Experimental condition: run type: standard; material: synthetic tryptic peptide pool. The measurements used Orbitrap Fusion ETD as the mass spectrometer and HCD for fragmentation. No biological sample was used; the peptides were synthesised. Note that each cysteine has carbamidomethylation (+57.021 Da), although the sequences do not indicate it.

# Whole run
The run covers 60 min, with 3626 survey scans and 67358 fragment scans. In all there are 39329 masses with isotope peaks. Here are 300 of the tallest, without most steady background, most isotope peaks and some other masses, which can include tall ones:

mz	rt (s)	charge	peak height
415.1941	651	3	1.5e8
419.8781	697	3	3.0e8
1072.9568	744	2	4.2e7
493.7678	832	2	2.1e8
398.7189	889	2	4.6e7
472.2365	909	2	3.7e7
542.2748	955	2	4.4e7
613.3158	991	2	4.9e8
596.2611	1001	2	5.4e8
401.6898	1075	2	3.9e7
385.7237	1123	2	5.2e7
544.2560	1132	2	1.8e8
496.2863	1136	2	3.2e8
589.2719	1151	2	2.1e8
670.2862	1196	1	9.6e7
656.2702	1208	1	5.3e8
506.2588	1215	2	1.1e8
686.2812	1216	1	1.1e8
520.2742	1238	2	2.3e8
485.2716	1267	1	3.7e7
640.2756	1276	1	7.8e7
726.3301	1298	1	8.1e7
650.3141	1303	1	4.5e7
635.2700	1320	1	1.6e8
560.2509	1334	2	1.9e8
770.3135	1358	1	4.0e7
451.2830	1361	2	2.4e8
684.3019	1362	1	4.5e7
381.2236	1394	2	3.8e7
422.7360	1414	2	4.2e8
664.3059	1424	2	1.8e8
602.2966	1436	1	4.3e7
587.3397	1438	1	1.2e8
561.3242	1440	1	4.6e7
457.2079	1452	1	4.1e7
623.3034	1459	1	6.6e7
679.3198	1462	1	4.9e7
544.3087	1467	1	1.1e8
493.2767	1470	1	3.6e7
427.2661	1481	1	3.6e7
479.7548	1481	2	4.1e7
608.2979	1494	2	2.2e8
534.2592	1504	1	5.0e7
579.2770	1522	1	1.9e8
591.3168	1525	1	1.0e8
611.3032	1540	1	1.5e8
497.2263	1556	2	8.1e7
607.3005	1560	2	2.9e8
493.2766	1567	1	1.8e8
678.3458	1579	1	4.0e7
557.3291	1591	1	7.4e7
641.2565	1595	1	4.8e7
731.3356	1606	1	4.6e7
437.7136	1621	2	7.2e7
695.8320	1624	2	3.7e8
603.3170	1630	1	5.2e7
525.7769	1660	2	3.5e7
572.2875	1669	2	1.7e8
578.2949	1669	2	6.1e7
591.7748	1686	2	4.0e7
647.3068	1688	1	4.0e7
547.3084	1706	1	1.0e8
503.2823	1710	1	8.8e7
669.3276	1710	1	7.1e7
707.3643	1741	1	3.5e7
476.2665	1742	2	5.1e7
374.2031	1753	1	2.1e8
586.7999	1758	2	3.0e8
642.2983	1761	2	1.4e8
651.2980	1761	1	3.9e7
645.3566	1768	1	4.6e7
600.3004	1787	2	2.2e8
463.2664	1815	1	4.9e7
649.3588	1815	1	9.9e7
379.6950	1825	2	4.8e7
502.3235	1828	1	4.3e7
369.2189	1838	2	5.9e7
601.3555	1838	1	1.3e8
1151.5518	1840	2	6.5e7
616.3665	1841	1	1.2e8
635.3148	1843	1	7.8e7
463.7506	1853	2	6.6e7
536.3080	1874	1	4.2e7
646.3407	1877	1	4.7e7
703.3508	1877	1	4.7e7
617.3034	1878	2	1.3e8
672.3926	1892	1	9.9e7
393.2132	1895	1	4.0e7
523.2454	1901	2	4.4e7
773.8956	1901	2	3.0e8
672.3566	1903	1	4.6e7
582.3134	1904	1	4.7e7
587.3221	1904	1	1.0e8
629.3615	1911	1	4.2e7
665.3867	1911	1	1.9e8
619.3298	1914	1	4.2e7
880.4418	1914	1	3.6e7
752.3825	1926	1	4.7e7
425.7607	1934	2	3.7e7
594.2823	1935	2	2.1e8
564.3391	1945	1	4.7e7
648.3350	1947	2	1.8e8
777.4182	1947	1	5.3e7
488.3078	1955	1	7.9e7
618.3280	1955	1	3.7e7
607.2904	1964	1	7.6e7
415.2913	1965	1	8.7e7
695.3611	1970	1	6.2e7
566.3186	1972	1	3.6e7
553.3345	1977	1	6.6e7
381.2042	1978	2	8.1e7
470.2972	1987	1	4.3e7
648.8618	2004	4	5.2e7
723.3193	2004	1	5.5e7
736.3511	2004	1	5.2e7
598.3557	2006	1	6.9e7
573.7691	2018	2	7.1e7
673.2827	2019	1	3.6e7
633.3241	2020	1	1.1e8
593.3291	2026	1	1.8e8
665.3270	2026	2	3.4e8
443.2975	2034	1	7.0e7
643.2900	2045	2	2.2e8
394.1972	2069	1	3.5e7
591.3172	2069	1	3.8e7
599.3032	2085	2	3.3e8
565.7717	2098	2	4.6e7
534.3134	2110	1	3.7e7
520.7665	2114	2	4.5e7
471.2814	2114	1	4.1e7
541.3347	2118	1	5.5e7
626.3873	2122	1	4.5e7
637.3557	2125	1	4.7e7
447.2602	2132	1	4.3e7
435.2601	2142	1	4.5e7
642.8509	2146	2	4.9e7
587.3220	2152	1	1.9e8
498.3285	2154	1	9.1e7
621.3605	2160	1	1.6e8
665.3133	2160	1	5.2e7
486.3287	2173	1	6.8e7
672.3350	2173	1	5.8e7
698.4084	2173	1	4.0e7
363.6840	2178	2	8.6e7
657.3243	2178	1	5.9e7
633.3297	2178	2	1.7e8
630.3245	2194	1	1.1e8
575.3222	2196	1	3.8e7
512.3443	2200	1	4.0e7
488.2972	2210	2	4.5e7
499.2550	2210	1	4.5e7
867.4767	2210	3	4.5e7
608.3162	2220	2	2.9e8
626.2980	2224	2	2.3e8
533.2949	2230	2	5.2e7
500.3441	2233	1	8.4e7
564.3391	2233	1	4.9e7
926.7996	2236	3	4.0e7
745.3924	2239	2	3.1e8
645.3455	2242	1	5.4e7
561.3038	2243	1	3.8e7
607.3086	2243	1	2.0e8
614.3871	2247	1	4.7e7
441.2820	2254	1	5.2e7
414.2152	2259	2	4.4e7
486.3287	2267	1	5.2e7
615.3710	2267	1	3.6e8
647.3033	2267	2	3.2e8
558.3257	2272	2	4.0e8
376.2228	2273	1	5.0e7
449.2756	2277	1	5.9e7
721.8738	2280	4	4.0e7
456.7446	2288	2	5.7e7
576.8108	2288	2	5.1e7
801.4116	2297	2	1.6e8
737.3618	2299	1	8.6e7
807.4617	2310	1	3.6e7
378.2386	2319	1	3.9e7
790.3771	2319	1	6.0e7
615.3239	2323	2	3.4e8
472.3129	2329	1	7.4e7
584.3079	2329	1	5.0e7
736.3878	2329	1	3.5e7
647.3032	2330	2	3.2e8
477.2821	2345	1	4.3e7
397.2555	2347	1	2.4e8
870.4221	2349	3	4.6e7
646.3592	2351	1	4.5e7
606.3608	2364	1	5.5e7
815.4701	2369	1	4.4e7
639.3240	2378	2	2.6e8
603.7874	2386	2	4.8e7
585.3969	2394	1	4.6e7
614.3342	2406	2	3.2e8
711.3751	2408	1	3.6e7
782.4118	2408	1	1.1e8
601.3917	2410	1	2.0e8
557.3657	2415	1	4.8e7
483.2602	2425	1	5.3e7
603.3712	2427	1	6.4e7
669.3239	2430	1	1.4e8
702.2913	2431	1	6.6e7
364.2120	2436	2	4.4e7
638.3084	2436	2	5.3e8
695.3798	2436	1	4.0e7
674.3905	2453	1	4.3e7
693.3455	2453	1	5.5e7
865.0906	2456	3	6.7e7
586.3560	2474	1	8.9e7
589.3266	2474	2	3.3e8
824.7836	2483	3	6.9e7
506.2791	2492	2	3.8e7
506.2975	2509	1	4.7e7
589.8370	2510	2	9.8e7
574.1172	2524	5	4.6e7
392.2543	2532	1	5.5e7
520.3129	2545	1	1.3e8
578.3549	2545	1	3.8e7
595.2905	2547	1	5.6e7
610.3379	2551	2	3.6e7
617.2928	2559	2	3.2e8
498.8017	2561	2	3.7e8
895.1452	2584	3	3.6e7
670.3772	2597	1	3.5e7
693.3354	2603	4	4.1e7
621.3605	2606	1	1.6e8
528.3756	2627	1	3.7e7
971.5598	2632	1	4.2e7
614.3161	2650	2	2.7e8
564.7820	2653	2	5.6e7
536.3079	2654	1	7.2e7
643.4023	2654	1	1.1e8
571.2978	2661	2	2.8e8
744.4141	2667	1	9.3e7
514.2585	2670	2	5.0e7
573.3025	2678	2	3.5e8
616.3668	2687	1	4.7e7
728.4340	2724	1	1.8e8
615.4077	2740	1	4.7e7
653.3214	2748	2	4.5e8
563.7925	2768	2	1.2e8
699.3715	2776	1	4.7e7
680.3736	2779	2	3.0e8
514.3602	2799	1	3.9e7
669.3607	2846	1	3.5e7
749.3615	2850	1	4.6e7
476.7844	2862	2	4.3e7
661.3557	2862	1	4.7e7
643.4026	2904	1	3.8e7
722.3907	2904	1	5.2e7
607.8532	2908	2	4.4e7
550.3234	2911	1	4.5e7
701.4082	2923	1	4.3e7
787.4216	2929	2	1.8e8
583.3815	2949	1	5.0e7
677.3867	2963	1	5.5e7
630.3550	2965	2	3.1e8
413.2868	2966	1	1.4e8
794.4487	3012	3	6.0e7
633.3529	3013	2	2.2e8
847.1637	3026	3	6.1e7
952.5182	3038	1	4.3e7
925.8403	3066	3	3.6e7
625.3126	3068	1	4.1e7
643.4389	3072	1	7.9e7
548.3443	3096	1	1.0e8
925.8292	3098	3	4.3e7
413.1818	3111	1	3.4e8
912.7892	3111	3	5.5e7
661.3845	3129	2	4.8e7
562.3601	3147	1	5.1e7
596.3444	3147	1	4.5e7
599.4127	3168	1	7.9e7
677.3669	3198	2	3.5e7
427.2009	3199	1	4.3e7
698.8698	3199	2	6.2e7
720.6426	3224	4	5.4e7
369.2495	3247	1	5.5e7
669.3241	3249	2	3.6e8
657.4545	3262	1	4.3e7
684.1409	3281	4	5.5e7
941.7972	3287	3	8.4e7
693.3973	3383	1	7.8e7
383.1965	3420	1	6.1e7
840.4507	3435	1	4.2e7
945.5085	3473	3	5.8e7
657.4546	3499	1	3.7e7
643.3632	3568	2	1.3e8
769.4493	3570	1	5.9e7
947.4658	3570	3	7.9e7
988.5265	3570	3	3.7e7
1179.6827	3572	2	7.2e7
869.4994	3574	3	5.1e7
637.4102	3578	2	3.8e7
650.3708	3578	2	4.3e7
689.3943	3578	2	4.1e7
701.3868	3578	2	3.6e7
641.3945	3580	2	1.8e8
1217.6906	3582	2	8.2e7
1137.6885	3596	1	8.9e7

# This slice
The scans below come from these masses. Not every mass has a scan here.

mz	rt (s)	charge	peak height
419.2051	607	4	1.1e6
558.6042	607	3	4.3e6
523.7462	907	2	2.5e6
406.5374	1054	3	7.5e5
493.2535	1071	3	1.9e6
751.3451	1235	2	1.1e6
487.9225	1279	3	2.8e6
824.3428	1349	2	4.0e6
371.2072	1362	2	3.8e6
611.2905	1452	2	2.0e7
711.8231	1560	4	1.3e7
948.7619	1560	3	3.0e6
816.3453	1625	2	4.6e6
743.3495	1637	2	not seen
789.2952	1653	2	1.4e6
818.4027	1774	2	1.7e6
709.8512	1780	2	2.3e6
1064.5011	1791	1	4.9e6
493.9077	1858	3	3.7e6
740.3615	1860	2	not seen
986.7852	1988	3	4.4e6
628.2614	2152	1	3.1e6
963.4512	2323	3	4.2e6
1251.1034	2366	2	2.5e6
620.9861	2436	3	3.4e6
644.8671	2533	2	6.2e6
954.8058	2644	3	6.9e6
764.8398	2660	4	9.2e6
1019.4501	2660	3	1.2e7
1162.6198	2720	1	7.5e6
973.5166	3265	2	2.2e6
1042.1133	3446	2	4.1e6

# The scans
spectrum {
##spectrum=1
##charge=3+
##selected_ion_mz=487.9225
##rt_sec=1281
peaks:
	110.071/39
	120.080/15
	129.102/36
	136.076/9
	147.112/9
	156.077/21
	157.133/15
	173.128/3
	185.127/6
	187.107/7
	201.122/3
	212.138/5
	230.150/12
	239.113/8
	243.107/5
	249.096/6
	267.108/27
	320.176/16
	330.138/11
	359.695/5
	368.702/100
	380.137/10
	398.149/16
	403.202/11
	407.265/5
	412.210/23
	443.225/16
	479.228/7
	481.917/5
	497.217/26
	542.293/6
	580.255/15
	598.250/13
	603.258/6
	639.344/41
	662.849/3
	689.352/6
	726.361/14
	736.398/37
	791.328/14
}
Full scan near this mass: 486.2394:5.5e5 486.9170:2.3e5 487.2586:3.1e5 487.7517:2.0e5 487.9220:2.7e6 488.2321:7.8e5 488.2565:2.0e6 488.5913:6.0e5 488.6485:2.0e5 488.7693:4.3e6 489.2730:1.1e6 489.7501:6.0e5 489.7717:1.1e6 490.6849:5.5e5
Assignments: 156.077 y1 +H, 243.107 y2 +S, 330.138 y3 +S, 443.225 y4 +I, 542.293 y5 +V, 639.344 y6 +P, 320.176 y6^2+, 736.398 y7 +P, 368.702 y7^2+, 662.849 y12^2+, 267.108 b2 +HE, 398.149 b3 +M, 497.217 b4 +V, 726.361 b6 +TK, 412.210 b7^2+ +P, 359.695 y7-18^2+, 249.096 b2-18, 380.137 b3-18, 580.255 b5-18, 403.202 b7-18^2+, 239.113 a2, 481.917 p-18^3+, 173.128 internal VT-28, 201.122 internal VT, 212.138 internal TK-18, 230.150 internal TK, 407.265 internal PPVI, 110.071 imm(H)
Candidate: HEMVTKPPVISSH (confidence 99%)

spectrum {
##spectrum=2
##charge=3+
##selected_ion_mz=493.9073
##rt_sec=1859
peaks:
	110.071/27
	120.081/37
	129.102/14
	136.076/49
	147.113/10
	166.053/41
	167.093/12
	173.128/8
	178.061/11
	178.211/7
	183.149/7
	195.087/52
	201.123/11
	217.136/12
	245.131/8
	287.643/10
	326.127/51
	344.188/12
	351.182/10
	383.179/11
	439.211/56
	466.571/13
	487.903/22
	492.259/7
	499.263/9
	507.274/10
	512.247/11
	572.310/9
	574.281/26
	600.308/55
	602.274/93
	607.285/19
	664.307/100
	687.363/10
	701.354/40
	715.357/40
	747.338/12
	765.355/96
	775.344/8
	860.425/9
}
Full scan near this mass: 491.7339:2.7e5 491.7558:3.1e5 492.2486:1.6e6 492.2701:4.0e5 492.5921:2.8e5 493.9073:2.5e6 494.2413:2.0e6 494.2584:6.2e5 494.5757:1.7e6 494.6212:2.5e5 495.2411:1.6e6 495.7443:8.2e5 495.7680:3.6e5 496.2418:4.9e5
Assignments: 166.053 y1 +M[Oxidation], 492.259 y4 +RGI, 607.285 y5 +D, 664.307 y6 +G, 765.355 y7 +T, 383.179 y7^2+, 195.087 b2 +GH, 326.127 b3 +M, 439.211 b4 +L, 602.274 b5 +Y, 715.357 b6 +L, 600.308 y6-64, 701.354 y7-64, 747.338 y7-18, 351.182 y7-64^2+, 860.425 y8-18, 512.247 y9-18^2+, 167.093 a2, 574.281 a5, 687.363 a6, 487.903 p-18^3+, 217.136 internal ML-28, 245.131 internal ML, 110.071 imm(H), 136.076 imm(Y)
Candidate: GHMLYLTGDRGIM[Oxidation] (confidence 99%)

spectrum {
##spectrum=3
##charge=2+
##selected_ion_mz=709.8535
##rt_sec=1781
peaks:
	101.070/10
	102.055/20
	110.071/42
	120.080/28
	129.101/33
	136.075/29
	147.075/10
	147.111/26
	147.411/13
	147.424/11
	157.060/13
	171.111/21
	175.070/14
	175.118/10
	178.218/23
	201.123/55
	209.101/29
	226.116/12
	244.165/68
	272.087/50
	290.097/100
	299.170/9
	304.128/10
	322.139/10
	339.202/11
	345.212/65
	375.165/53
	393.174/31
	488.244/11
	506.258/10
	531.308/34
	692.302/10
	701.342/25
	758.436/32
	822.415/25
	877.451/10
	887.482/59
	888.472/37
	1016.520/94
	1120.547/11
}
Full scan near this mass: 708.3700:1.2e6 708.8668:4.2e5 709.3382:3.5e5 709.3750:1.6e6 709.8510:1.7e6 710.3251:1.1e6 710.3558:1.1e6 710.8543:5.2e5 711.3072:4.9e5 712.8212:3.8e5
Assignments: 147.111 y1 +K, 244.165 y2 +P, 345.212 y3 +T, 531.308 y5 +SV, 758.436 y7 +NL, 887.482 y8 +E, 1016.520 y9 +E, 175.070 b2 +SS, 290.097 b3 +D, 129.101 y1-18, 157.060 b2-18, 272.087 b3-18, 147.075 a2, 701.342 p-17^2+, 201.123 internal LS, 102.055 imm(E), 888.472 y8 isotope
Candidate: SSDIEENLSVTPK (confidence 99%)

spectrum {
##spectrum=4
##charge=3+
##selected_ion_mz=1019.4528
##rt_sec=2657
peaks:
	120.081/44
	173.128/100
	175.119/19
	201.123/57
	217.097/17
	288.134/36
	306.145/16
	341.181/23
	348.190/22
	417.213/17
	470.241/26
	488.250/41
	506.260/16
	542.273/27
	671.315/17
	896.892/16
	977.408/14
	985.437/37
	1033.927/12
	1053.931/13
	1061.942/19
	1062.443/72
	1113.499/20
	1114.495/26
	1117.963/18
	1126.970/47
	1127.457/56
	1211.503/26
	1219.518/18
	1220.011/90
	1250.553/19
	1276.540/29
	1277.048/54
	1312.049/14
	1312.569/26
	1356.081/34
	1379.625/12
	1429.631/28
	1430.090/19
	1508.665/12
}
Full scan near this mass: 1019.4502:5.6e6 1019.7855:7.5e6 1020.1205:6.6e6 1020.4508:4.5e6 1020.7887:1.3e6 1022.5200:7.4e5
Assignments: 175.119 y1 +R, 542.273 y4 +GYF, 671.315 y5 +E, 985.437 y8 +GQE, 1113.499 y9 +Q, 1250.553 y10 +H, 1061.942 y17^2+, 201.123 b2 +SI, 348.190 b3 +F, 506.260 b5 +SA, 417.213 b4-18, 488.250 b5-18, 173.128 a2, 288.134 internal FSA-18, 306.145 internal FSA, 120.081 imm(F), 1114.495 y9 isotope
Candidate: SIFSAIWEGNCHFEQHQGQEEGYFR (confidence 90%)

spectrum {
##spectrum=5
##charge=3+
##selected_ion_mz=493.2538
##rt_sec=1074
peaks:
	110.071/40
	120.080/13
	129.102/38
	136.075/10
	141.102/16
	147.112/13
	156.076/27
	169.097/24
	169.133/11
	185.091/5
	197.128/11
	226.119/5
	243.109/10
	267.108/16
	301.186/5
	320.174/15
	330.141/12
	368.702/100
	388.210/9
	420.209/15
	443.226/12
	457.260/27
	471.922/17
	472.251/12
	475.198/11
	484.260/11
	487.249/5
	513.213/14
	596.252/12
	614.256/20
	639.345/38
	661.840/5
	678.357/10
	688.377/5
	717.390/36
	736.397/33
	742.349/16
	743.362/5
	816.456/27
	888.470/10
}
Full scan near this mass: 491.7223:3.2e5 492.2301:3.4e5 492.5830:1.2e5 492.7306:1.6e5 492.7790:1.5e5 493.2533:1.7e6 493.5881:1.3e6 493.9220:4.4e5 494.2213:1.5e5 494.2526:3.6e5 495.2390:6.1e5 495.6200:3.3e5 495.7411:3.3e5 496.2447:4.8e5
Compared with scan 1, this peptide measures about 15.99 Da heavier. Recurring here: that scan's y1, y2, y3, y4, y6, y6^2+, y7 and y7^2+. Shifted by that mass, divided by the ion's charge: that scan's b4 to 513.213, b6 to 742.349, b7^2+ to 420.209.
Assignments: 156.076 y1 +H, 243.109 y2 +S, 330.141 y3 +S, 443.226 y4 +I, 639.345 y6 +PV, 320.174 y6^2+, 736.397 y7 +P, 368.702 y7^2+, 267.108 b2 +HE, 513.213 b4 +M[Oxidation]V, 614.256 b5 +T, 742.349 b6 +K, 420.209 b7^2+ +P, 661.840 b12^2+, 596.252 b5-18, 678.357 b6-64, 471.922 p-64^3+, 487.249 p-18^3+, 169.133 internal PV-28, 197.128 internal PV, 110.071 imm(H), 472.251 p-64^3+ isotope, 743.362 b6 isotope
Candidate: HEM[Oxidation]VTKPPVISSH (confidence 99%)

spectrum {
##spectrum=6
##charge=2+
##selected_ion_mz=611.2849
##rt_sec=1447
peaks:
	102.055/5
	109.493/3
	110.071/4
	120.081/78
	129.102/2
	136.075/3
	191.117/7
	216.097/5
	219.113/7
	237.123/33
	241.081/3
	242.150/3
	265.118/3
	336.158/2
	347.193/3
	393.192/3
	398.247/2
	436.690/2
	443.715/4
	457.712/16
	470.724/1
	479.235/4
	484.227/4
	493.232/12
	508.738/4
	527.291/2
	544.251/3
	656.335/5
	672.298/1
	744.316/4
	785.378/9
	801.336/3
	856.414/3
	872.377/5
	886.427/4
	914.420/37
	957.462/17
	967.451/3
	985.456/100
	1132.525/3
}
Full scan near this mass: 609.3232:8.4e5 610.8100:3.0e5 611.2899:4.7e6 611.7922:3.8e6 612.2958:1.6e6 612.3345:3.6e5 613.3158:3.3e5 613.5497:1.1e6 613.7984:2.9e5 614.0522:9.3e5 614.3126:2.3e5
Assignments: 237.123 y2 +FA, 242.150 b2 +LQ, 398.247 b3 +R, 527.291 b4 +E, 656.335 b5 +E, 785.378 b6 +E, 393.192 b6^2+, 914.420 b7 +E, 457.712 b7^2+, 985.456 b8 +A, 493.232 b8^2+, 1132.525 b9 +F, 219.113 y2-18, 967.451 b8-18, 484.227 b8-18^2+, 886.427 a7, 957.462 a8, 102.055 imm(E), 120.081 imm(F)
Candidate: LQREEEEAFA (confidence 90%)

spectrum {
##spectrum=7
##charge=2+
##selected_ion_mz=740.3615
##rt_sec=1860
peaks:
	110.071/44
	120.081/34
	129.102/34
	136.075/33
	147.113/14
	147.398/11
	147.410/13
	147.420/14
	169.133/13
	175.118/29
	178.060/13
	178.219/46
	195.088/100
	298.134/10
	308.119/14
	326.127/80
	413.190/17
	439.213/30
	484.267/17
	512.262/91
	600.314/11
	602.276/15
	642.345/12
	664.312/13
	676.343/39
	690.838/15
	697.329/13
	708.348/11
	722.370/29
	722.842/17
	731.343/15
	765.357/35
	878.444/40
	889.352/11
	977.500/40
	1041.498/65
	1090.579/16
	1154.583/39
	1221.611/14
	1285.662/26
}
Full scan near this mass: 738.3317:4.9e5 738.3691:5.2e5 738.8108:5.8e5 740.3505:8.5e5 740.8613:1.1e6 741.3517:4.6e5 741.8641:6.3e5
Same neutral mass as scan 2, in a different charge state and at about the same time. Recurring here: scan 2's b2, b3, b4, b5, y6 and y7.
Assignments: 664.312 y6, 765.357 y7 +T, 878.444 y8 +L, 1041.498 y9 +Y, 1154.583 y10 +L, 195.088 b2 +GH, 326.127 b3 +M, 439.213 b4 +L, 602.276 b5 +Y, 600.314 y6-64, 977.500 y9-64, 512.262 y9-18^2+, 1090.579 y10-64, 308.119 b3-18, 298.134 a3, 731.343 p-18^2+, 110.071 imm(H), 136.075 imm(Y)
Candidate: GHMLYLTGDRGIM[Oxidation] (confidence 99%)

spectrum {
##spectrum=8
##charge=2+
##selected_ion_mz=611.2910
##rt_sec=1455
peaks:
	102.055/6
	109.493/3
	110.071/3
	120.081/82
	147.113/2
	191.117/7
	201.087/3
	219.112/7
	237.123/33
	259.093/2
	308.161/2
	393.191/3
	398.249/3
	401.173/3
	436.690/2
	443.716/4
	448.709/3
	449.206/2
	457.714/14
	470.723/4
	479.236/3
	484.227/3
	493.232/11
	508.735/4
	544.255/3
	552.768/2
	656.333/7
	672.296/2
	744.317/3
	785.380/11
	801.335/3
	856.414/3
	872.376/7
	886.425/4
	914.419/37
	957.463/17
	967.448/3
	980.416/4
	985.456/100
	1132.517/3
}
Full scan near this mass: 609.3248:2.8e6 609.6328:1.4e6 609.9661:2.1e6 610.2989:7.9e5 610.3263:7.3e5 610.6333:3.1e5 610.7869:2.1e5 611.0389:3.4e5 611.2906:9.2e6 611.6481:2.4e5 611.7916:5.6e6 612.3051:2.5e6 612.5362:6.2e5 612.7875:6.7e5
The same precursor as scan 6 and at about the same time. The peaks in common include that scan's b6, b6^2+, b7, b7^2+, b8, b8^2+, b9 and y2.
Assignments: 237.123 y2 +FA, 308.161 y3 +A, 980.416 y8, 398.249 b3 +LQR, 656.333 b5 +EE, 785.380 b6 +E, 393.191 b6^2+, 914.419 b7 +E, 457.714 b7^2+, 985.456 b8 +A, 493.232 b8^2+, 1132.517 b9 +F, 219.112 y2-18, 448.709 b7-18^2+, 449.206 b7-17^2+, 967.448 b8-18, 484.227 b8-18^2+, 886.425 a7, 957.463 a8, 201.087 internal EA, 259.093 internal EE, 102.055 imm(E), 120.081 imm(F)
Candidate: LQREEEEAFA (confidence 99%)

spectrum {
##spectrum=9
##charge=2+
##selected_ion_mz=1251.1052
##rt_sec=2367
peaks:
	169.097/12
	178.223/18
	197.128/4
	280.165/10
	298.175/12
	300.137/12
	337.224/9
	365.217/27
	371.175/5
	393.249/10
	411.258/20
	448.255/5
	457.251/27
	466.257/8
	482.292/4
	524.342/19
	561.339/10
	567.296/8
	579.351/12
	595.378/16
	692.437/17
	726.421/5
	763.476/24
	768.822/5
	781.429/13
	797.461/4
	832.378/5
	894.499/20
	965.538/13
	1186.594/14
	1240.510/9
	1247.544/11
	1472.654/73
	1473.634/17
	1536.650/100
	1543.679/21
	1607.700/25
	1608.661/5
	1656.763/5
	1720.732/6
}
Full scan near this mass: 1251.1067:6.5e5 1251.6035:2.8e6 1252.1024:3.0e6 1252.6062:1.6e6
Assignments: 457.251 y4, 832.378 y7 +CSQ, 1240.510 y11, 1536.650 y15, 768.822 y15^2+, 1607.700 y16 +A, 1720.732 y17 +L, 300.137 b3 +MAP, 371.175 b4 +A, 567.296 b6 +PV, 781.429 b8 +TL, 894.499 b9 +L, 965.538 b10 +A, 1247.544 y12-64, 1472.654 y15-64, 1543.679 y16-64, 1656.763 y17-64, 280.165 internal PVT-18, 298.175 internal PVT, 365.217 internal PAPV, 411.258 internal PVTL, 524.342 internal PVTLL, 579.351 internal PAPVTL, 595.378 internal PVTLLA, 1473.634 y15-64 isotope
Candidate: MAPAPVTLLAPGAASSM[Oxidation]SCSQPGQR (confidence 90%)

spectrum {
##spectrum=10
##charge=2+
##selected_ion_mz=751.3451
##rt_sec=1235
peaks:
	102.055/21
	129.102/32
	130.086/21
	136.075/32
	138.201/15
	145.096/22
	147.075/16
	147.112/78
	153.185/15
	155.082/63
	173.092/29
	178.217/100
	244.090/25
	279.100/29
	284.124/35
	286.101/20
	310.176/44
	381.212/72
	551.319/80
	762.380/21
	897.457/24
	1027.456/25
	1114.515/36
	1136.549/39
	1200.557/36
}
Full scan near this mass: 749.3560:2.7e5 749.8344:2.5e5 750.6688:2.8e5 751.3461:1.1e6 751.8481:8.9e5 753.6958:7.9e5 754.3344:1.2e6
Assignments: 147.112 y1 +K, 310.176 y2 +Y, 381.212 y3 +A, 551.319 y5 +GL, 897.457 y8 +M[Oxidation]AQ, 1200.557 y11 +SSE, 173.092 b2 +AT, 129.102 y1-18, 130.086 y1-17, 1136.549 y11-64, 155.082 b2-18, 284.124 b3-18, 145.096 a2, 102.055 imm(E), 136.075 imm(Y)
Candidate: ATESSEM[Oxidation]AQGLAYK (confidence 99%)

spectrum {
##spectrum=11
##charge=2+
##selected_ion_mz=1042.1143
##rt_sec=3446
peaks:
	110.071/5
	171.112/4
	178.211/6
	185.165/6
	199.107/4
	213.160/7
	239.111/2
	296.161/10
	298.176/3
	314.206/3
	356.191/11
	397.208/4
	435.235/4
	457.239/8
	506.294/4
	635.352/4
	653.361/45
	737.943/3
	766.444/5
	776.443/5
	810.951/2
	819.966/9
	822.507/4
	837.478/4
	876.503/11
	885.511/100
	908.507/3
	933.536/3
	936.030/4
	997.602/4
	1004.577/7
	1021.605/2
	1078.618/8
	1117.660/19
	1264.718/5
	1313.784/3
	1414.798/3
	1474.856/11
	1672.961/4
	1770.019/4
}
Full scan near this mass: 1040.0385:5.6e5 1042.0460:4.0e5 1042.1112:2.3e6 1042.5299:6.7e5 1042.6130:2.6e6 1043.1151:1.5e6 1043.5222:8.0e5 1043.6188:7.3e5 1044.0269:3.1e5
Assignments: 356.191 y3 +HSL, 457.239 y4 +T, 653.361 y6 +PV, 766.444 y7 +I, 837.478 y8 +A, 908.507 y9 +A, 1021.605 y10 +L, 1078.618 y11 +G, 1264.718 y13 +SV, 1474.856 y15 +PI, 737.943 y15^2+, 1672.961 y17 +PT, 1770.019 y18 +P, 885.511 y18^2+, 936.030 y19^2+ +T, 213.160 b2 +VI, 314.206 b3 +T, 635.352 y6-18, 876.503 y18-18^2+, 185.165 a2, 171.112 internal GL, 199.107 internal TP, 239.111 internal TH, 296.161 internal TPP, 298.176 internal PIS, 397.208 internal TPPT, 435.235 internal PVTH, 506.294 internal PPTPI, 110.071 imm(H)
Candidate: VITPPTPISVGLAAIPVTHSL (confidence 99%)

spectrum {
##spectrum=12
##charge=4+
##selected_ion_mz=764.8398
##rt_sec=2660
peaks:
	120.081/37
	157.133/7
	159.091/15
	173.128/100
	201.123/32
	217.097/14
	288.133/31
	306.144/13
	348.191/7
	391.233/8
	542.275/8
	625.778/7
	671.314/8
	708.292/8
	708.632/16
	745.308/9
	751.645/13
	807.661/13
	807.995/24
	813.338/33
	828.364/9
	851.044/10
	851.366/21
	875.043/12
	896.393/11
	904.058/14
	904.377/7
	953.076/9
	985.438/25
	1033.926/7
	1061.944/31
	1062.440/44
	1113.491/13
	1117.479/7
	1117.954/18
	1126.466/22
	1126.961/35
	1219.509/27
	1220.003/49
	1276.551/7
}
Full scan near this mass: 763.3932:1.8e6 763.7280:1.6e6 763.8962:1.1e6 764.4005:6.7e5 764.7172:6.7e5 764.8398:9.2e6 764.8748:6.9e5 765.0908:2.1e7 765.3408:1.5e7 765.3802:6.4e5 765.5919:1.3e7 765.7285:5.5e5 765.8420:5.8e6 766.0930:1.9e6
Same neutral mass as scan 4, in a different charge state and at about the same time. Shared peaks include that scan's b2, b3, y4, y5, y8, y9 and y17^2+.
Assignments: 542.275 y4, 671.314 y5 +E, 985.438 y8 +GQE, 1113.491 y9 +Q, 625.778 y10^2+ +H, 896.393 y14^2+, 1061.944 y17^2+ +GNC, 708.292 y17^3+, 1126.466 y18^2+ +E, 1219.509 y19^2+ +W, 813.338 y19^3+, 851.044 y20^3+ +I, 201.123 b2 +SI, 348.191 b3 +F, 1117.954 y18-17^2+, 173.128 a2, 288.133 internal FSA-18, 306.144 internal FSA, 120.081 imm(F), 159.091 imm(W), 708.632 y17^3+ isotope, 851.366 y20^3+ isotope, 1062.440 y17^2+ isotope, 1126.961 y18^2+ isotope, 1220.003 y19^2+ isotope
Candidate: SIFSAIWEGNCHFEQHQGQEEGYFR (confidence 99%)

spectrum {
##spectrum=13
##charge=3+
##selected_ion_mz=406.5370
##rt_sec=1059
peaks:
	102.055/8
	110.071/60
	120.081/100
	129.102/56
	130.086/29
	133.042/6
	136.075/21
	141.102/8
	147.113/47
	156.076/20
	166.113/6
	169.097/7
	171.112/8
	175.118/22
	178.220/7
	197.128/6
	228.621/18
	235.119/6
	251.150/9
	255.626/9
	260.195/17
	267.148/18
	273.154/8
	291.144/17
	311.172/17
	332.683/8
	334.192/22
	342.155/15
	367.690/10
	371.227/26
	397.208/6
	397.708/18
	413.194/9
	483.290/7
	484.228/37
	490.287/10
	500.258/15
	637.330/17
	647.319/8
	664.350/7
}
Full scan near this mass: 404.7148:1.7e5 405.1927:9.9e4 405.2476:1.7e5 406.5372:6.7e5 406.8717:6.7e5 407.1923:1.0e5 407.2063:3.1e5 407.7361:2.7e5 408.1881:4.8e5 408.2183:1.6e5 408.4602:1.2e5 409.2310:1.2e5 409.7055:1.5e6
Assignments: no assignments
Candidate: unidentified

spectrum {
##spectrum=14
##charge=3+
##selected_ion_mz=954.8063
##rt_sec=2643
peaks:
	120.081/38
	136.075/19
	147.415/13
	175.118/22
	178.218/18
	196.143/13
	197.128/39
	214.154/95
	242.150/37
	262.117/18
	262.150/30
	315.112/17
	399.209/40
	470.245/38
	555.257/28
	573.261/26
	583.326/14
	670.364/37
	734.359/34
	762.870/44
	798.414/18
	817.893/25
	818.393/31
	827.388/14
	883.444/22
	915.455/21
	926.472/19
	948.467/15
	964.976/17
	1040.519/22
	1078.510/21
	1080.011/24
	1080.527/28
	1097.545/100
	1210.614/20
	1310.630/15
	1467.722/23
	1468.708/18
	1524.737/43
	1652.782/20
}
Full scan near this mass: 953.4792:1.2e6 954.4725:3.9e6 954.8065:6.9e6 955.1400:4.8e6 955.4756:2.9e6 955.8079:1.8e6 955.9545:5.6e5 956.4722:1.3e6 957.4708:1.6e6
Assignments: 175.118 y1 +R, 262.150 y2 +S, 399.209 y3 +H, 470.245 y4 +A, 583.326 y5 +L, 670.364 y6 +S, 798.414 y7 +Q, 926.472 y8 +Q, 1040.519 y9 +N, 1097.545 y10 +G, 1210.614 y11 +I, 1467.722 y13 +PC, 734.359 y13^2+, 1524.737 y14 +G, 762.870 y14^2+, 1652.782 y15 +Q, 883.444 y16^2+ +I, 964.976 y17^2+ +Y, 1080.011 y19^2+ +TE, 1310.630 y23^2+, 242.150 b2 +QI, 1080.527 y10-17, 817.893 y15-18^2+, 818.393 y15-17^2+, 573.261 b5-17, 915.455 b8-18, 1078.510 b9-18, 214.154 a2, 948.467 p-18^3+, 262.117 internal FN, 315.112 internal GPC, 120.081 imm(F), 136.075 imm(Y), 1468.708 y13 isotope
Candidate: QIFNSLTEYIQGPCIGNQQSLAHSR picked at isotope +1 (confidence 90%)

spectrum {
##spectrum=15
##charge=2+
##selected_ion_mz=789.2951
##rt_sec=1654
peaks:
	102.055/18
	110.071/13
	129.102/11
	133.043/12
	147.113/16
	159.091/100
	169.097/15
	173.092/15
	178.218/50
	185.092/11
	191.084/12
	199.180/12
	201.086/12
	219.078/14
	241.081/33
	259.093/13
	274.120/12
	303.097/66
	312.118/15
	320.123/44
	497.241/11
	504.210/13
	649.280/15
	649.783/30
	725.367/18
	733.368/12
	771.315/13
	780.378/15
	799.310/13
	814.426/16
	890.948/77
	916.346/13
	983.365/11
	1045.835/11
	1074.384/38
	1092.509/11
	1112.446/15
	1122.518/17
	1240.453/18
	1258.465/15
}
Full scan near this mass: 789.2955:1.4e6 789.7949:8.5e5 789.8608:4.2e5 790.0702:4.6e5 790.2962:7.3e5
Assignments: 320.123 y2 +WD, 504.210 y4 +PS, 916.346 y7 +HDC, 1112.446 y9 +PV, 219.078 b2 +MS, 799.310 b7, 1074.384 b9 +DC, 1258.465 b11 +PS, 1240.453 b11-18, 191.084 a2, 110.071 imm(H), 133.043 imm(C(cam)), 159.091 imm(W)
Candidate: MSSCPVHDCPSWD (confidence 99%)

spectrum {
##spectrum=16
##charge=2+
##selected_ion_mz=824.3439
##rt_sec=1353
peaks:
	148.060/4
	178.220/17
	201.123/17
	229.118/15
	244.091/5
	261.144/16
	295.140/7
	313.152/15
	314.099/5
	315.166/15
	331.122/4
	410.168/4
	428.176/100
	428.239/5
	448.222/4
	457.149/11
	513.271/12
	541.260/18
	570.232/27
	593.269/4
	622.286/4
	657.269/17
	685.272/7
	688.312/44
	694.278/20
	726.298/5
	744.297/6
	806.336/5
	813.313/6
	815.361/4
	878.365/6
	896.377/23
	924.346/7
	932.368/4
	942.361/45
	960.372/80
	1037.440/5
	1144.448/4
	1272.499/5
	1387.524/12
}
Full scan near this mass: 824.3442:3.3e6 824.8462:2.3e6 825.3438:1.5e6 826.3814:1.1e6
Assignments: 148.060 y1 +E, 261.144 y2 +I, 688.312 y6, 457.149 b4, 570.232 b5 +L, 657.269 b6 +S, 744.297 b7 +S, 960.372 b9 +SE, 1144.448 b11 +PS, 1272.499 b12 +Q, 1387.524 b13 +D, 694.278 b13^2+, 593.269 b6-64, 813.313 b8-18, 896.377 b9-64, 942.361 b9-18, 685.272 b13-18^2+, 932.368 a9, 201.123 internal LS, 229.118 internal DL, 244.091 internal QD, 295.140 internal PSQ-18, 313.152 internal PSQ, 331.122 internal SQD, 428.176 internal PSQD, 541.260 internal PSQDI
Candidate: GHM[Oxidation]DLSSSEPSQDIE (confidence 99%)

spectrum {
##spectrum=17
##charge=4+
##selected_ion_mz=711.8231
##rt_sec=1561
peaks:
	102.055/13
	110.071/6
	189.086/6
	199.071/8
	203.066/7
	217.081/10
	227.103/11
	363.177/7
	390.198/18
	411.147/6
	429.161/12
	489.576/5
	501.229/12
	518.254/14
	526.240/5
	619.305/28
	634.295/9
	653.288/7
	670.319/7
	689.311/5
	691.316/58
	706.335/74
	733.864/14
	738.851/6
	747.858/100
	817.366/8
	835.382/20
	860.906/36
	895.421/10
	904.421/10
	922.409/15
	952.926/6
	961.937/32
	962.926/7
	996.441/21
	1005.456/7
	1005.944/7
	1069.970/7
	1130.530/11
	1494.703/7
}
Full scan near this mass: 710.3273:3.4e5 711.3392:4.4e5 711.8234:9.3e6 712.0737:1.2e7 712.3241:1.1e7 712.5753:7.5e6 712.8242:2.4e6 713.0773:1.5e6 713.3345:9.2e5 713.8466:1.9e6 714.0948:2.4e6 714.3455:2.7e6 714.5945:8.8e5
Assignments: 390.198 y3 +NEK, 518.254 y4 +Q, 619.305 y5 +T, 706.335 y6 +S, 835.382 y7 +E, 922.409 y8 +S, 363.177 b4, 526.240 b5 +Y, 1130.530 b10, 634.295 b11^2+ +H, 691.316 b12^2+ +N, 1494.703 b13 +L, 747.858 b13^2+, 860.906 b15^2+ +PE, 904.421 b16^2+ +S, 961.937 b17^2+ +D, 1005.456 b18^2+ +S, 1069.970 b19^2+ +E, 501.229 y4-17, 689.311 y6-17, 817.366 y7-18, 962.926 y17-17^2+, 738.851 b13-18^2+, 895.421 b16-18^2+, 952.926 b17-18^2+, 996.441 b18-18^2+, 189.086 internal ST, 199.071 internal ES-18, 203.066 internal SD, 217.081 internal ES, 227.103 internal PE, 429.161 internal PESD, 102.055 imm(E), 110.071 imm(H), 1005.944 b18^2+ isotope
Candidate: APGHYEFTQVHNLPESDSESTQNEK (confidence 99%)

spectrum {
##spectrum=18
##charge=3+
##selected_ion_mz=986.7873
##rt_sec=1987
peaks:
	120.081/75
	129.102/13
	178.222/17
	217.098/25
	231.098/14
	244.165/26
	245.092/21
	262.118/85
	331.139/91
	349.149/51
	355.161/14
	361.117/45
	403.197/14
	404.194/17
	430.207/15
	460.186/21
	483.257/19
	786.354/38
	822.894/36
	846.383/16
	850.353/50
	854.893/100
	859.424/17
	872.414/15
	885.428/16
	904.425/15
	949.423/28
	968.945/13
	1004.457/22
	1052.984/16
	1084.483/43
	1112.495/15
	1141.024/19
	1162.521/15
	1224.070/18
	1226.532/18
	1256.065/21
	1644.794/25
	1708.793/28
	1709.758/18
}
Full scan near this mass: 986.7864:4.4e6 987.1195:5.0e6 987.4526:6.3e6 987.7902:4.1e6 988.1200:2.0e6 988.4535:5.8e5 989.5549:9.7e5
Assignments: 244.165 y2 +PK, 404.194 y3 +C, 850.353 y7, 949.423 y8 +V, 1112.495 y9 +Y, 1226.532 y10 +N, 1708.793 y14, 854.893 y14^2+, 904.425 y15^2+ +V, 968.945 y16^2+ +E, 1004.457 y17^2+ +A, 1084.483 y18^2+ +C, 1141.024 y19^2+ +L, 1256.065 y21^2+ +TE, 262.118 b2 +FN, 349.149 b3 +S, 129.102 y1-18, 786.354 y7-64, 885.428 y8-64, 1162.521 y10-64, 1644.794 y14-64, 822.894 y14-64^2+, 846.383 y14-17^2+, 1224.070 y21-64^2+, 245.092 b2-17, 331.139 b3-18, 430.207 b4-18, 231.098 internal TE, 355.161 internal PEQ, 361.117 internal CAE, 460.186 internal CAEV, 483.257 internal PEQK, 120.081 imm(F)
Candidate: FNSVTELCAEVPEQKNYVGM[Oxidation]QNCPK (confidence 99%)

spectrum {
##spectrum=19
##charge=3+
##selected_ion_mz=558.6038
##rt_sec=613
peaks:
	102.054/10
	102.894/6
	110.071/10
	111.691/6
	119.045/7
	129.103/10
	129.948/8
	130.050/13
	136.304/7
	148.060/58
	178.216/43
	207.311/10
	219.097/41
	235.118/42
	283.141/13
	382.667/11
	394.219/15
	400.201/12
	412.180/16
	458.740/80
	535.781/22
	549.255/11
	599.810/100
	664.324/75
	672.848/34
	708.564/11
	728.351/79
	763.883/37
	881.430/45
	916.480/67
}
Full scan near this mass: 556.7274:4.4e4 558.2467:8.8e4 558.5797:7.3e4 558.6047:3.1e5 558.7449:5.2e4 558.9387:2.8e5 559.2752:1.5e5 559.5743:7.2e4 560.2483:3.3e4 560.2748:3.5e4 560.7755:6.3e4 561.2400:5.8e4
Assignments: 148.060 y1 +E, 219.097 y2 +A, 394.219 b7^2+, 916.480 b8 +E, 458.740 b8^2+, 535.781 b10^2+ +PG, 599.810 b11^2+ +Q, 664.324 b12^2+ +E, 728.351 b13^2+ +Q, 763.883 b14^2+ +A, 130.050 y1-18, 283.141 internal PGQ, 412.180 internal EPGQ, 102.054 imm(E), 110.071 imm(H)
Candidate: RHLATHAEPGQEQAE (confidence 99%)

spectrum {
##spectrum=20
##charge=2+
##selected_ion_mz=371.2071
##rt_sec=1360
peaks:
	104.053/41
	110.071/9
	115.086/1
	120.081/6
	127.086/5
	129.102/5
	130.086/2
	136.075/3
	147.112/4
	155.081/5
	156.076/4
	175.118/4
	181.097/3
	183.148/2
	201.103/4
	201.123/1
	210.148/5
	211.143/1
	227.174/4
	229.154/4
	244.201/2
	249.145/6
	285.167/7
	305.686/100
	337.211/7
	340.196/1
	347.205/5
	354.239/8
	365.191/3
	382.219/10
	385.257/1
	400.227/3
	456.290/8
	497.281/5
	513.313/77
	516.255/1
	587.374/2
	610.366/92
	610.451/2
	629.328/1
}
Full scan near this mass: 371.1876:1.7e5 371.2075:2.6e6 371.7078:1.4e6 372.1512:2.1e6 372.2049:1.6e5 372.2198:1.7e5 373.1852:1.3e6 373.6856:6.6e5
Assignments: 229.154 y2 +PL, 385.257 y3 +R, 456.290 y4 +A, 513.313 y5 +G, 610.366 y6 +P, 305.686 y6^2+, 211.143 y2-18, 201.103 a2, 127.086 internal PG-28, 155.081 internal PG, 285.167 internal GAR, 382.219 internal PGAR, 104.053 imm(M)
Candidate: MPGARPL (confidence 70%); or MPGAIRP (confidence 25%)
More than one sequence is compatible with the scan.

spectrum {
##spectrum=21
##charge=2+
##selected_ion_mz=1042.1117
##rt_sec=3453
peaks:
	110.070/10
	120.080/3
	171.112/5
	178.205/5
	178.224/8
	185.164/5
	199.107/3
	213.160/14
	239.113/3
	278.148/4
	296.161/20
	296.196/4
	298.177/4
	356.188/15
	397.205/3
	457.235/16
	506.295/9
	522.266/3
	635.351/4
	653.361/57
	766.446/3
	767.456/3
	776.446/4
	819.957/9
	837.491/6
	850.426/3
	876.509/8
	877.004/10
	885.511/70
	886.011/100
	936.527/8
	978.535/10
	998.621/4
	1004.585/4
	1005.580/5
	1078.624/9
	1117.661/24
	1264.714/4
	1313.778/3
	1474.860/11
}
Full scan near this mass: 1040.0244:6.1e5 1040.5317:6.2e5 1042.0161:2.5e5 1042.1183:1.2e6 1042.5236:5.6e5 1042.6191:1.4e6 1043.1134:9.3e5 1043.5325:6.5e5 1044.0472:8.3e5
Same precursor as scan 11 and at about the same time. Recurring here: that scan's y4, y6, y7, y8, y11, y13, y15 and y18^2+.
Assignments: 356.188 y3 +HSL, 457.235 y4 +T, 653.361 y6 +PV, 766.446 y7 +I, 837.491 y8 +A, 1078.624 y11 +GLA, 1264.714 y13 +SV, 1474.860 y15 +PI, 885.511 y18^2+ +PPT, 213.160 b2 +VI, 635.351 y6-18, 876.509 y18-18^2+, 296.196 b3-18, 185.164 a2, 171.112 internal GL, 199.107 internal TP, 239.113 internal TH, 278.148 internal TPP-18, 296.161 internal TPP, 298.177 internal PIS, 397.205 internal TPPT, 506.295 internal PPTPI, 522.266 internal PVTHS, 110.070 imm(H), 877.004 y18-18^2+ isotope, 886.011 y18^2+ isotope
Candidate: VITPPTPISVGLAAIPVTHSL (confidence 99%)

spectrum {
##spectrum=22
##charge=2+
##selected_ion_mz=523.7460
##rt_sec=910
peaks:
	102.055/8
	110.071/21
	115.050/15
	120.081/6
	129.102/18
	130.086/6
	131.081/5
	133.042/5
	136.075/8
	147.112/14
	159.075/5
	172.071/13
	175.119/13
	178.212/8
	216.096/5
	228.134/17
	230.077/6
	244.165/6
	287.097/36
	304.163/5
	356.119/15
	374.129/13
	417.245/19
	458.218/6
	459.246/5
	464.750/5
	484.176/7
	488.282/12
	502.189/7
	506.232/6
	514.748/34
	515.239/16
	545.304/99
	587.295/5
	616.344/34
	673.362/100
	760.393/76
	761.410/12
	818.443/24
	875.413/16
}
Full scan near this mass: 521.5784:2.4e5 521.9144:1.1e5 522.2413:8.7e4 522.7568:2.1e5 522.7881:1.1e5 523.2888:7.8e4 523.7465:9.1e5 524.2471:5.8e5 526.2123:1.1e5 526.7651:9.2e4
Assignments: 175.119 y1 +R, 304.163 y2 +E, 417.245 y3 +L, 488.282 y4 +A, 545.304 y5 +G, 616.344 y6 +A, 673.362 y7 +G, 760.393 y8 +S, 875.413 y9 +D, 115.050 b2 +GG, 172.071 b3 +G, 287.097 b4 +D, 374.129 b5 +S, 502.189 b7 +GA, 356.119 b5-18, 484.176 b7-18, 216.096 internal SGA, 230.077 internal GGD, 102.055 imm(E)
Candidate: GGGDSGAGALER (confidence 99%)

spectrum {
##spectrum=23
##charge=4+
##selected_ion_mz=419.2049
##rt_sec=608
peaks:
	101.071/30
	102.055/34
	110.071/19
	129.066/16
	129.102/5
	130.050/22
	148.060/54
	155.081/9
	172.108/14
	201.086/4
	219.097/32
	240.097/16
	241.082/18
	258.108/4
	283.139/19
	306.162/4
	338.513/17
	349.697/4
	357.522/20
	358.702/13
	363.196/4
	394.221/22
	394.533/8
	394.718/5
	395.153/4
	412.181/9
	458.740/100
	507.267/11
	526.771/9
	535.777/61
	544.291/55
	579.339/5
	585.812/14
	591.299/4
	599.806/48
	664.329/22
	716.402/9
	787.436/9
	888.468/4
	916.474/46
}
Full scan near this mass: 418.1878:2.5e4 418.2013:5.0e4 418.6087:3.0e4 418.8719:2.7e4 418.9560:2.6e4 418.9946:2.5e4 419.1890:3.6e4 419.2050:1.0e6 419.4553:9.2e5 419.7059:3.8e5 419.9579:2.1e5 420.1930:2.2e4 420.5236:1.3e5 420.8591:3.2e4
Same neutral mass as scan 19, at another charge and at about the same time. The peaks in common include scan 19's b7^2+, b8, b8^2+, b10^2+, b11^2+, b12^2+, y1 and y2.
Assignments: 148.060 y1 +E, 219.097 y2 +A, 579.339 b5, 716.402 b6 +H, 358.702 b6^2+, 787.436 b7 +A, 394.221 b7^2+, 916.474 b8 +E, 458.740 b8^2+, 306.162 b8^3+, 507.267 b9^2+ +P, 338.513 b9^3+, 535.777 b10^2+ +G, 357.522 b10^3+, 599.806 b11^2+ +Q, 664.329 b12^2+ +E, 130.050 y1-18, 201.086 y2-18, 349.697 b6-18^2+, 526.771 b10-18^2+, 591.299 b11-17^2+, 888.468 a8, 155.081 internal PG, 240.097 internal QE-18, 258.108 internal QE, 283.139 internal PGQ, 412.181 internal EPGQ, 101.071 imm(Q), 102.055 imm(E), 110.071 imm(H), 394.718 b7^2+ isotope
Candidate: RHLATHAEPGQEQAE (confidence 99%)

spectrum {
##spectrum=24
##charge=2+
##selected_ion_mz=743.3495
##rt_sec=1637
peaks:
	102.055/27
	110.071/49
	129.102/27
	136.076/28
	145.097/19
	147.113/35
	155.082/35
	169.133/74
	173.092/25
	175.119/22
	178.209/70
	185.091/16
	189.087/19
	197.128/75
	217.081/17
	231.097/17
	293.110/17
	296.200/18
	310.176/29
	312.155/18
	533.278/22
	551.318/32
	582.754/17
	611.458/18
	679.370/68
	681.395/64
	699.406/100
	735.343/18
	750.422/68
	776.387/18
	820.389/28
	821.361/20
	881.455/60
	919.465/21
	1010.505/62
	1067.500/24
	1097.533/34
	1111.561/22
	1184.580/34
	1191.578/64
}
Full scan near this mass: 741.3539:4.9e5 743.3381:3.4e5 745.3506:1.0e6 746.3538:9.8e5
Compared with scan 10, this peptide measures about 15.99 Da lighter. The peaks in common include that scan's b2, y1, y2 and y5. Moved by the same mass: scan 10's y8 to 881.455, y11 to 1184.580.
Assignments: 147.113 y1 +K, 310.176 y2 +Y, 551.318 y5 +GLA, 679.370 y6 +Q, 750.422 y7 +A, 881.455 y8 +M, 1010.505 y9 +E, 1097.533 y10 +S, 1184.580 y11 +S, 173.092 b2 +AT, 129.102 y1-18, 155.082 b2-18, 145.097 a2, 102.055 imm(E), 136.076 imm(Y)
Candidate: ATESSEMAQGLAYK (confidence 99%)

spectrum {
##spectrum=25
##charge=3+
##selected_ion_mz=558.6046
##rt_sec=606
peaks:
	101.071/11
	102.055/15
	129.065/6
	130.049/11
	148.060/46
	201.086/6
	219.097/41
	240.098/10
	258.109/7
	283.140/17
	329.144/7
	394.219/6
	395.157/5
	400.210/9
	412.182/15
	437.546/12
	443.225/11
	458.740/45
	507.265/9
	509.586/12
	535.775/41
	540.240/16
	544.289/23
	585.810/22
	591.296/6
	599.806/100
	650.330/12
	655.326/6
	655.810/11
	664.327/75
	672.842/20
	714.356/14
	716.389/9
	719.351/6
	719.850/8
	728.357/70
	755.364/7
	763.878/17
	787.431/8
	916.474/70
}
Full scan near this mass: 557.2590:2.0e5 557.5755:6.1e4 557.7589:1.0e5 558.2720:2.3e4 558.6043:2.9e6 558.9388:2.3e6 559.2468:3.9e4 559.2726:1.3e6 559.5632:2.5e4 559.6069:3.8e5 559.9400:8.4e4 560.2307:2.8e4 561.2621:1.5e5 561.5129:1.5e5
The same neutral mass as scan 23, at another charge and at about the same time. Shared peaks include scan 23's b8, b8^2+, b9^2+, b10^2+, b11^2+, b12^2+, y1 and y2.
Assignments: 148.060 y1 +E, 219.097 y2 +A, 716.389 b6, 787.431 b7 +A, 394.219 b7^2+, 916.474 b8 +E, 458.740 b8^2+, 507.265 b9^2+ +P, 535.775 b10^2+ +G, 599.806 b11^2+ +Q, 664.327 b12^2+ +E, 728.357 b13^2+ +Q, 763.878 b14^2+ +A, 130.049 y1-18, 201.086 y2-18, 329.144 y3-18, 591.296 b11-17^2+, 655.326 b12-18^2+, 655.810 b12-17^2+, 719.351 b13-18^2+, 719.850 b13-17^2+, 755.364 b14-17^2+, 240.098 internal QE-18, 258.109 internal QE, 283.140 internal PGQ, 412.182 internal EPGQ, 540.240 internal PGQEQ, 101.071 imm(Q), 102.055 imm(E)
Candidate: RHLATHAEPGQEQAE (confidence 99%)

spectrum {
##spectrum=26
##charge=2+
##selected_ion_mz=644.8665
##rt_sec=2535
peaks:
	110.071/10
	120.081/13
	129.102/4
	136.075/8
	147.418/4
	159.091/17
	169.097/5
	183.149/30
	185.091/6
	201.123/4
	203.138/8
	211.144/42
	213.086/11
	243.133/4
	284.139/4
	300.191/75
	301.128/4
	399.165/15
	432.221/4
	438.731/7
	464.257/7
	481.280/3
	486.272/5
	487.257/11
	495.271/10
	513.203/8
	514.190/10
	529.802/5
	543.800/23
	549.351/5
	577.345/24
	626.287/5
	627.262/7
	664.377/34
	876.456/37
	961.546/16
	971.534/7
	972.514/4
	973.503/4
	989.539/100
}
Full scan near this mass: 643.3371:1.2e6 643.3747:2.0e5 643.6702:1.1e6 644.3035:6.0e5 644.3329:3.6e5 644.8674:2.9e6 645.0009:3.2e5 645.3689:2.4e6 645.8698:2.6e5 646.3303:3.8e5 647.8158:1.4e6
Assignments: 203.138 y2 +LA, 300.191 y3 +P, 464.257 b4, 577.345 b5 +L, 664.377 b6 +S, 876.456 b8 +PD, 438.731 b8^2+, 989.539 b9 +L, 495.271 b9^2+, 543.800 b10^2+ +P, 971.534 b9-18, 972.514 b9-17, 486.272 b9-18^2+, 549.351 a5, 961.546 a9, 183.149 internal LP-28, 185.091 internal SP, 201.123 internal LS, 211.144 internal LP, 213.086 internal PD, 110.071 imm(H), 973.503 b9-17 isotope
Candidate: VLNHLSPDLPLA (confidence 99%)

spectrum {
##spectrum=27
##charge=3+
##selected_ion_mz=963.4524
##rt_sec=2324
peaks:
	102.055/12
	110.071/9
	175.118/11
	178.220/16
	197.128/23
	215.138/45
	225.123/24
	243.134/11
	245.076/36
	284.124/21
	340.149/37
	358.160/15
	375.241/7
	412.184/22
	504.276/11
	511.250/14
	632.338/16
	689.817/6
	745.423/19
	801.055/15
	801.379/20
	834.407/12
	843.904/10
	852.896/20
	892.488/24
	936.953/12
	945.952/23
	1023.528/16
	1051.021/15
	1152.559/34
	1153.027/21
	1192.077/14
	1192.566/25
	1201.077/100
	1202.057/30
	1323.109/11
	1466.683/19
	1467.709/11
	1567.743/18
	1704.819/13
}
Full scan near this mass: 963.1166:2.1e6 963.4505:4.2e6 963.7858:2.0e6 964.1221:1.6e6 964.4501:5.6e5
Assignments: 175.118 y1 +R, 375.241 y3 +TV, 504.276 y4 +E, 632.338 y5 +Q, 745.423 y6 +L, 892.488 y7 +F, 1023.528 y8 +M, 1152.559 y9 +E, 1466.683 y12 +GEQ, 1567.743 y13 +T, 1704.819 y14 +H, 852.896 y14^2+, 945.952 y16^2+ +SV, 1201.077 y21^2+, 1323.109 y23^2+ +DE, 243.134 b2 +EL, 358.160 b3 +D, 843.904 y14-18^2+, 936.953 y16-18^2+, 1051.021 y18-17^2+, 1192.077 y21-18^2+, 225.123 b2-18, 340.149 b3-18, 102.055 a1, 215.138 a2, 245.076 internal DE, 284.124 internal EPG, 412.184 internal PGEQ, 511.250 internal PGEQV, 110.071 imm(H), 1192.566 y21-18^2+ isotope, 1467.709 y12 isotope
Candidate: ELDEPGEQVSVHTGEQEMFLQETVR picked at isotope +1 (confidence 99%)

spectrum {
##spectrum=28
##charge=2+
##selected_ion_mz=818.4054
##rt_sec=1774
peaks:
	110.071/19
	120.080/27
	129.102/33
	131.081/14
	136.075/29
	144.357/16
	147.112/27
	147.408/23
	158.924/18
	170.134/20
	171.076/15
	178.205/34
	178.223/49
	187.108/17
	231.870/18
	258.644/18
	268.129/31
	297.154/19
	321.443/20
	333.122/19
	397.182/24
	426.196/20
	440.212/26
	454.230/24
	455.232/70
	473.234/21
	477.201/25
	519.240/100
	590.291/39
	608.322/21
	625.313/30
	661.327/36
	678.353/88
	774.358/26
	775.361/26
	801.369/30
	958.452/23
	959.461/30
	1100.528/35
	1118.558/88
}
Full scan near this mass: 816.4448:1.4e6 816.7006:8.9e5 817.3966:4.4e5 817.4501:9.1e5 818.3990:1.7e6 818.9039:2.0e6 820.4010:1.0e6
Assignments: 519.240 y6, 590.291 y7 +A, 774.358 y9 +PS, 958.452 y11 +PS, 397.182 b4, 678.353 b7 +PLA, 477.201 b5-17, 661.327 b7-17, 1100.528 b12-17, 440.212 internal PSPSA
Candidate: QGPNPLAPSPSAPSTSAG (confidence 90%)

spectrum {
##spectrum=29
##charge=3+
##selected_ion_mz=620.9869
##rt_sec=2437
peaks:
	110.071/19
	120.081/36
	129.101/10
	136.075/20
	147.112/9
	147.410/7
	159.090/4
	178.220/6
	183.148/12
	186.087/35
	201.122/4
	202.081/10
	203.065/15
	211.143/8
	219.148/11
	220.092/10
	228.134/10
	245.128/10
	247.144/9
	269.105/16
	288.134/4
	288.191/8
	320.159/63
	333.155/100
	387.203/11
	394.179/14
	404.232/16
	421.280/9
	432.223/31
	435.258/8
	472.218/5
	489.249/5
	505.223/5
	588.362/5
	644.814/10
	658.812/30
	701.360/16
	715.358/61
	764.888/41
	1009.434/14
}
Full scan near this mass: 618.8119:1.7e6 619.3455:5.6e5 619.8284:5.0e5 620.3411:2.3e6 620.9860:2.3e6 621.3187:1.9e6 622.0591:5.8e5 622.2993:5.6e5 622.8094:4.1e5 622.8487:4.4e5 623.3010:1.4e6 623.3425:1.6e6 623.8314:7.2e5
Assignments: 220.092 y2 +NS, 269.105 b2 +MH, 1009.434 b8, 505.223 b8^2+, 658.812 b11^2+ +PPL, 715.358 b12^2+ +L, 764.888 b13^2+ +V, 202.081 y2-18, 203.065 y2-17, 421.280 internal PPLL, 110.071 imm(H), 120.081 imm(F)
Candidate: MHEQQFAHPPLLVLNS (confidence 90%)

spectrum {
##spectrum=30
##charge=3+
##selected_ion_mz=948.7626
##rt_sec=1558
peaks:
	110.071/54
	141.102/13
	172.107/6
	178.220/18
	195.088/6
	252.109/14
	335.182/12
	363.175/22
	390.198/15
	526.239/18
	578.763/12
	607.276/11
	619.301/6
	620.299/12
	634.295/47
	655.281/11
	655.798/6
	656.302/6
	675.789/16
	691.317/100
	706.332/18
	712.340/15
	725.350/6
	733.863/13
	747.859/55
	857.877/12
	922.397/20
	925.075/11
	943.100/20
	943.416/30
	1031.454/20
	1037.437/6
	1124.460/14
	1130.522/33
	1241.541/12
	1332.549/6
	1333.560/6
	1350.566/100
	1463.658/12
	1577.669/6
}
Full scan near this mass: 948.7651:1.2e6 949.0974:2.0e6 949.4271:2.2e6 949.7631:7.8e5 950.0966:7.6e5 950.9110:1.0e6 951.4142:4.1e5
Same neutral mass as scan 17, at another charge and at about the same time. The peaks in common include that scan's b10, b11^2+, b12^2+, b13^2+, y3, y5, y6 and y8.
Assignments: 390.198 y3 +NEK, 619.301 y5 +TQ, 706.332 y6 +S, 922.397 y8 +SE, 1037.437 y9 +D, 1124.460 y10 +S, 1350.566 y12 +PE, 675.789 y12^2+, 1463.658 y13 +L, 1577.669 y14 +N, 857.877 y15^2+ +H, 1241.541 y21^2+, 925.075 y24^3+ +PGH, 363.175 b4, 526.239 b5 +Y, 655.281 b6 +E, 1031.454 b9 +FTQ, 1130.522 b10 +V, 634.295 b11^2+ +H, 691.317 b12^2+ +N, 747.859 b13^2+ +L, 1332.549 y12-18, 141.102 a2, 335.182 a4, 943.100 p-17^3+, 195.088 internal GH, 252.109 internal HN, 110.071 imm(H), 1333.560 y12-18 isotope
Candidate: APGHYEFTQVHNLPESDSESTQNEK (confidence 99%)

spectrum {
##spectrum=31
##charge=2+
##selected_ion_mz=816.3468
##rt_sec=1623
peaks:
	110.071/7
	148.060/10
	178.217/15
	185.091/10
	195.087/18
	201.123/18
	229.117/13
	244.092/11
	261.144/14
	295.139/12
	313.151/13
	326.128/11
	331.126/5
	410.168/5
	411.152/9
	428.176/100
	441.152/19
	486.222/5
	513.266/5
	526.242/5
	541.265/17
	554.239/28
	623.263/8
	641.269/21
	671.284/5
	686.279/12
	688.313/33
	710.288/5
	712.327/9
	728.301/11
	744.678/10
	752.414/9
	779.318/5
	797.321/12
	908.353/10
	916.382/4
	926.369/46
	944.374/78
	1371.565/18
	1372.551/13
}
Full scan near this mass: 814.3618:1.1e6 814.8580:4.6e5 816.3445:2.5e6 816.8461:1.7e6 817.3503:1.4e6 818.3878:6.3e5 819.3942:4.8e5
Compared with scan 16, the neutral mass is about 15.99 Da lighter. Recurring here: that scan's y1, y2 and y6. Shifted by that mass: that scan's b4 to 441.152, b5 to 554.239, b6 to 641.269, b7 to 728.301, b9 to 944.374.
Assignments: 148.060 y1 +E, 261.144 y2 +I, 688.313 y6, 195.087 b2 +GH, 326.128 b3 +M, 441.152 b4 +D, 554.239 b5 +L, 641.269 b6 +S, 728.301 b7 +S, 944.374 b9 +SE, 686.279 b13^2+, 486.222 y4-18, 671.284 y6-17, 779.318 y14-17^2+, 623.263 b6-18, 710.288 b7-18, 797.321 b8-18, 926.369 b9-18, 526.242 a5, 916.382 a9, 185.091 internal PS, 201.123 internal LS, 229.117 internal DL, 244.092 internal QD, 295.139 internal PSQ-18, 313.151 internal PSQ, 331.126 internal SQD, 428.176 internal PSQD, 541.265 internal PSQDI, 110.071 imm(H)
Candidate: GHMDLSSSEPSQDIE (confidence 99%)

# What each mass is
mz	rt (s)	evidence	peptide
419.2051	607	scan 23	RHLATHAEPGQEQAE
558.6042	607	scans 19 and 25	RHLATHAEPGQEQAE
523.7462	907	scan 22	GGGDSGAGALER
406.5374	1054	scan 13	unknown
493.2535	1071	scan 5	HEM[Oxidation]VTKPPVISSH
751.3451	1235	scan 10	ATESSEM[Oxidation]AQGLAYK
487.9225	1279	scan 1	HEMVTKPPVISSH
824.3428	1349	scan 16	GHM[Oxidation]DLSSSEPSQDIE
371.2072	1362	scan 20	MPGARPL (uncertain)
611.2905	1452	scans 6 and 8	LQREEEEAFA
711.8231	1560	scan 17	APGHYEFTQVHNLPESDSESTQNEK
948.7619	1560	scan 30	APGHYEFTQVHNLPESDSESTQNEK
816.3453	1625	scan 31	GHMDLSSSEPSQDIE
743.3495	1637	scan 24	ATESSEMAQGLAYK
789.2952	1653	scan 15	MSSCPVHDCPSWD
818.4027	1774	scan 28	QGPNPLAPSPSAPSTSAG
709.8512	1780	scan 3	SSDIEENLSVTPK
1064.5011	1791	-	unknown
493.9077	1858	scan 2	GHMLYLTGDRGIM[Oxidation]
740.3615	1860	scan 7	GHMLYLTGDRGIM[Oxidation]
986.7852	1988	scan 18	FNSVTELCAEVPEQKNYVGM[Oxidation]QNCPK
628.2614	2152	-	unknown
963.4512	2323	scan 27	ELDEPGEQVSVHTGEQEMFLQETVR picked at isotope +1
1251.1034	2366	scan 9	MAPAPVTLLAPGAASSM[Oxidation]SCSQPGQR
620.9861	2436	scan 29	MHEQQFAHPPLLVLNS
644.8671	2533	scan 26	VLNHLSPDLPLA
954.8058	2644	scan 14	QIFNSLTEYIQGPCIGNQQSLAHSR picked at isotope +1
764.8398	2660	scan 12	SIFSAIWEGNCHFEQHQGQEEGYFR
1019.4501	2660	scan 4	SIFSAIWEGNCHFEQHQGQEEGYFR
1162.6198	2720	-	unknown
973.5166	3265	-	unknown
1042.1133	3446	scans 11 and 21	VITPPTPISVGLAAIPVTHSL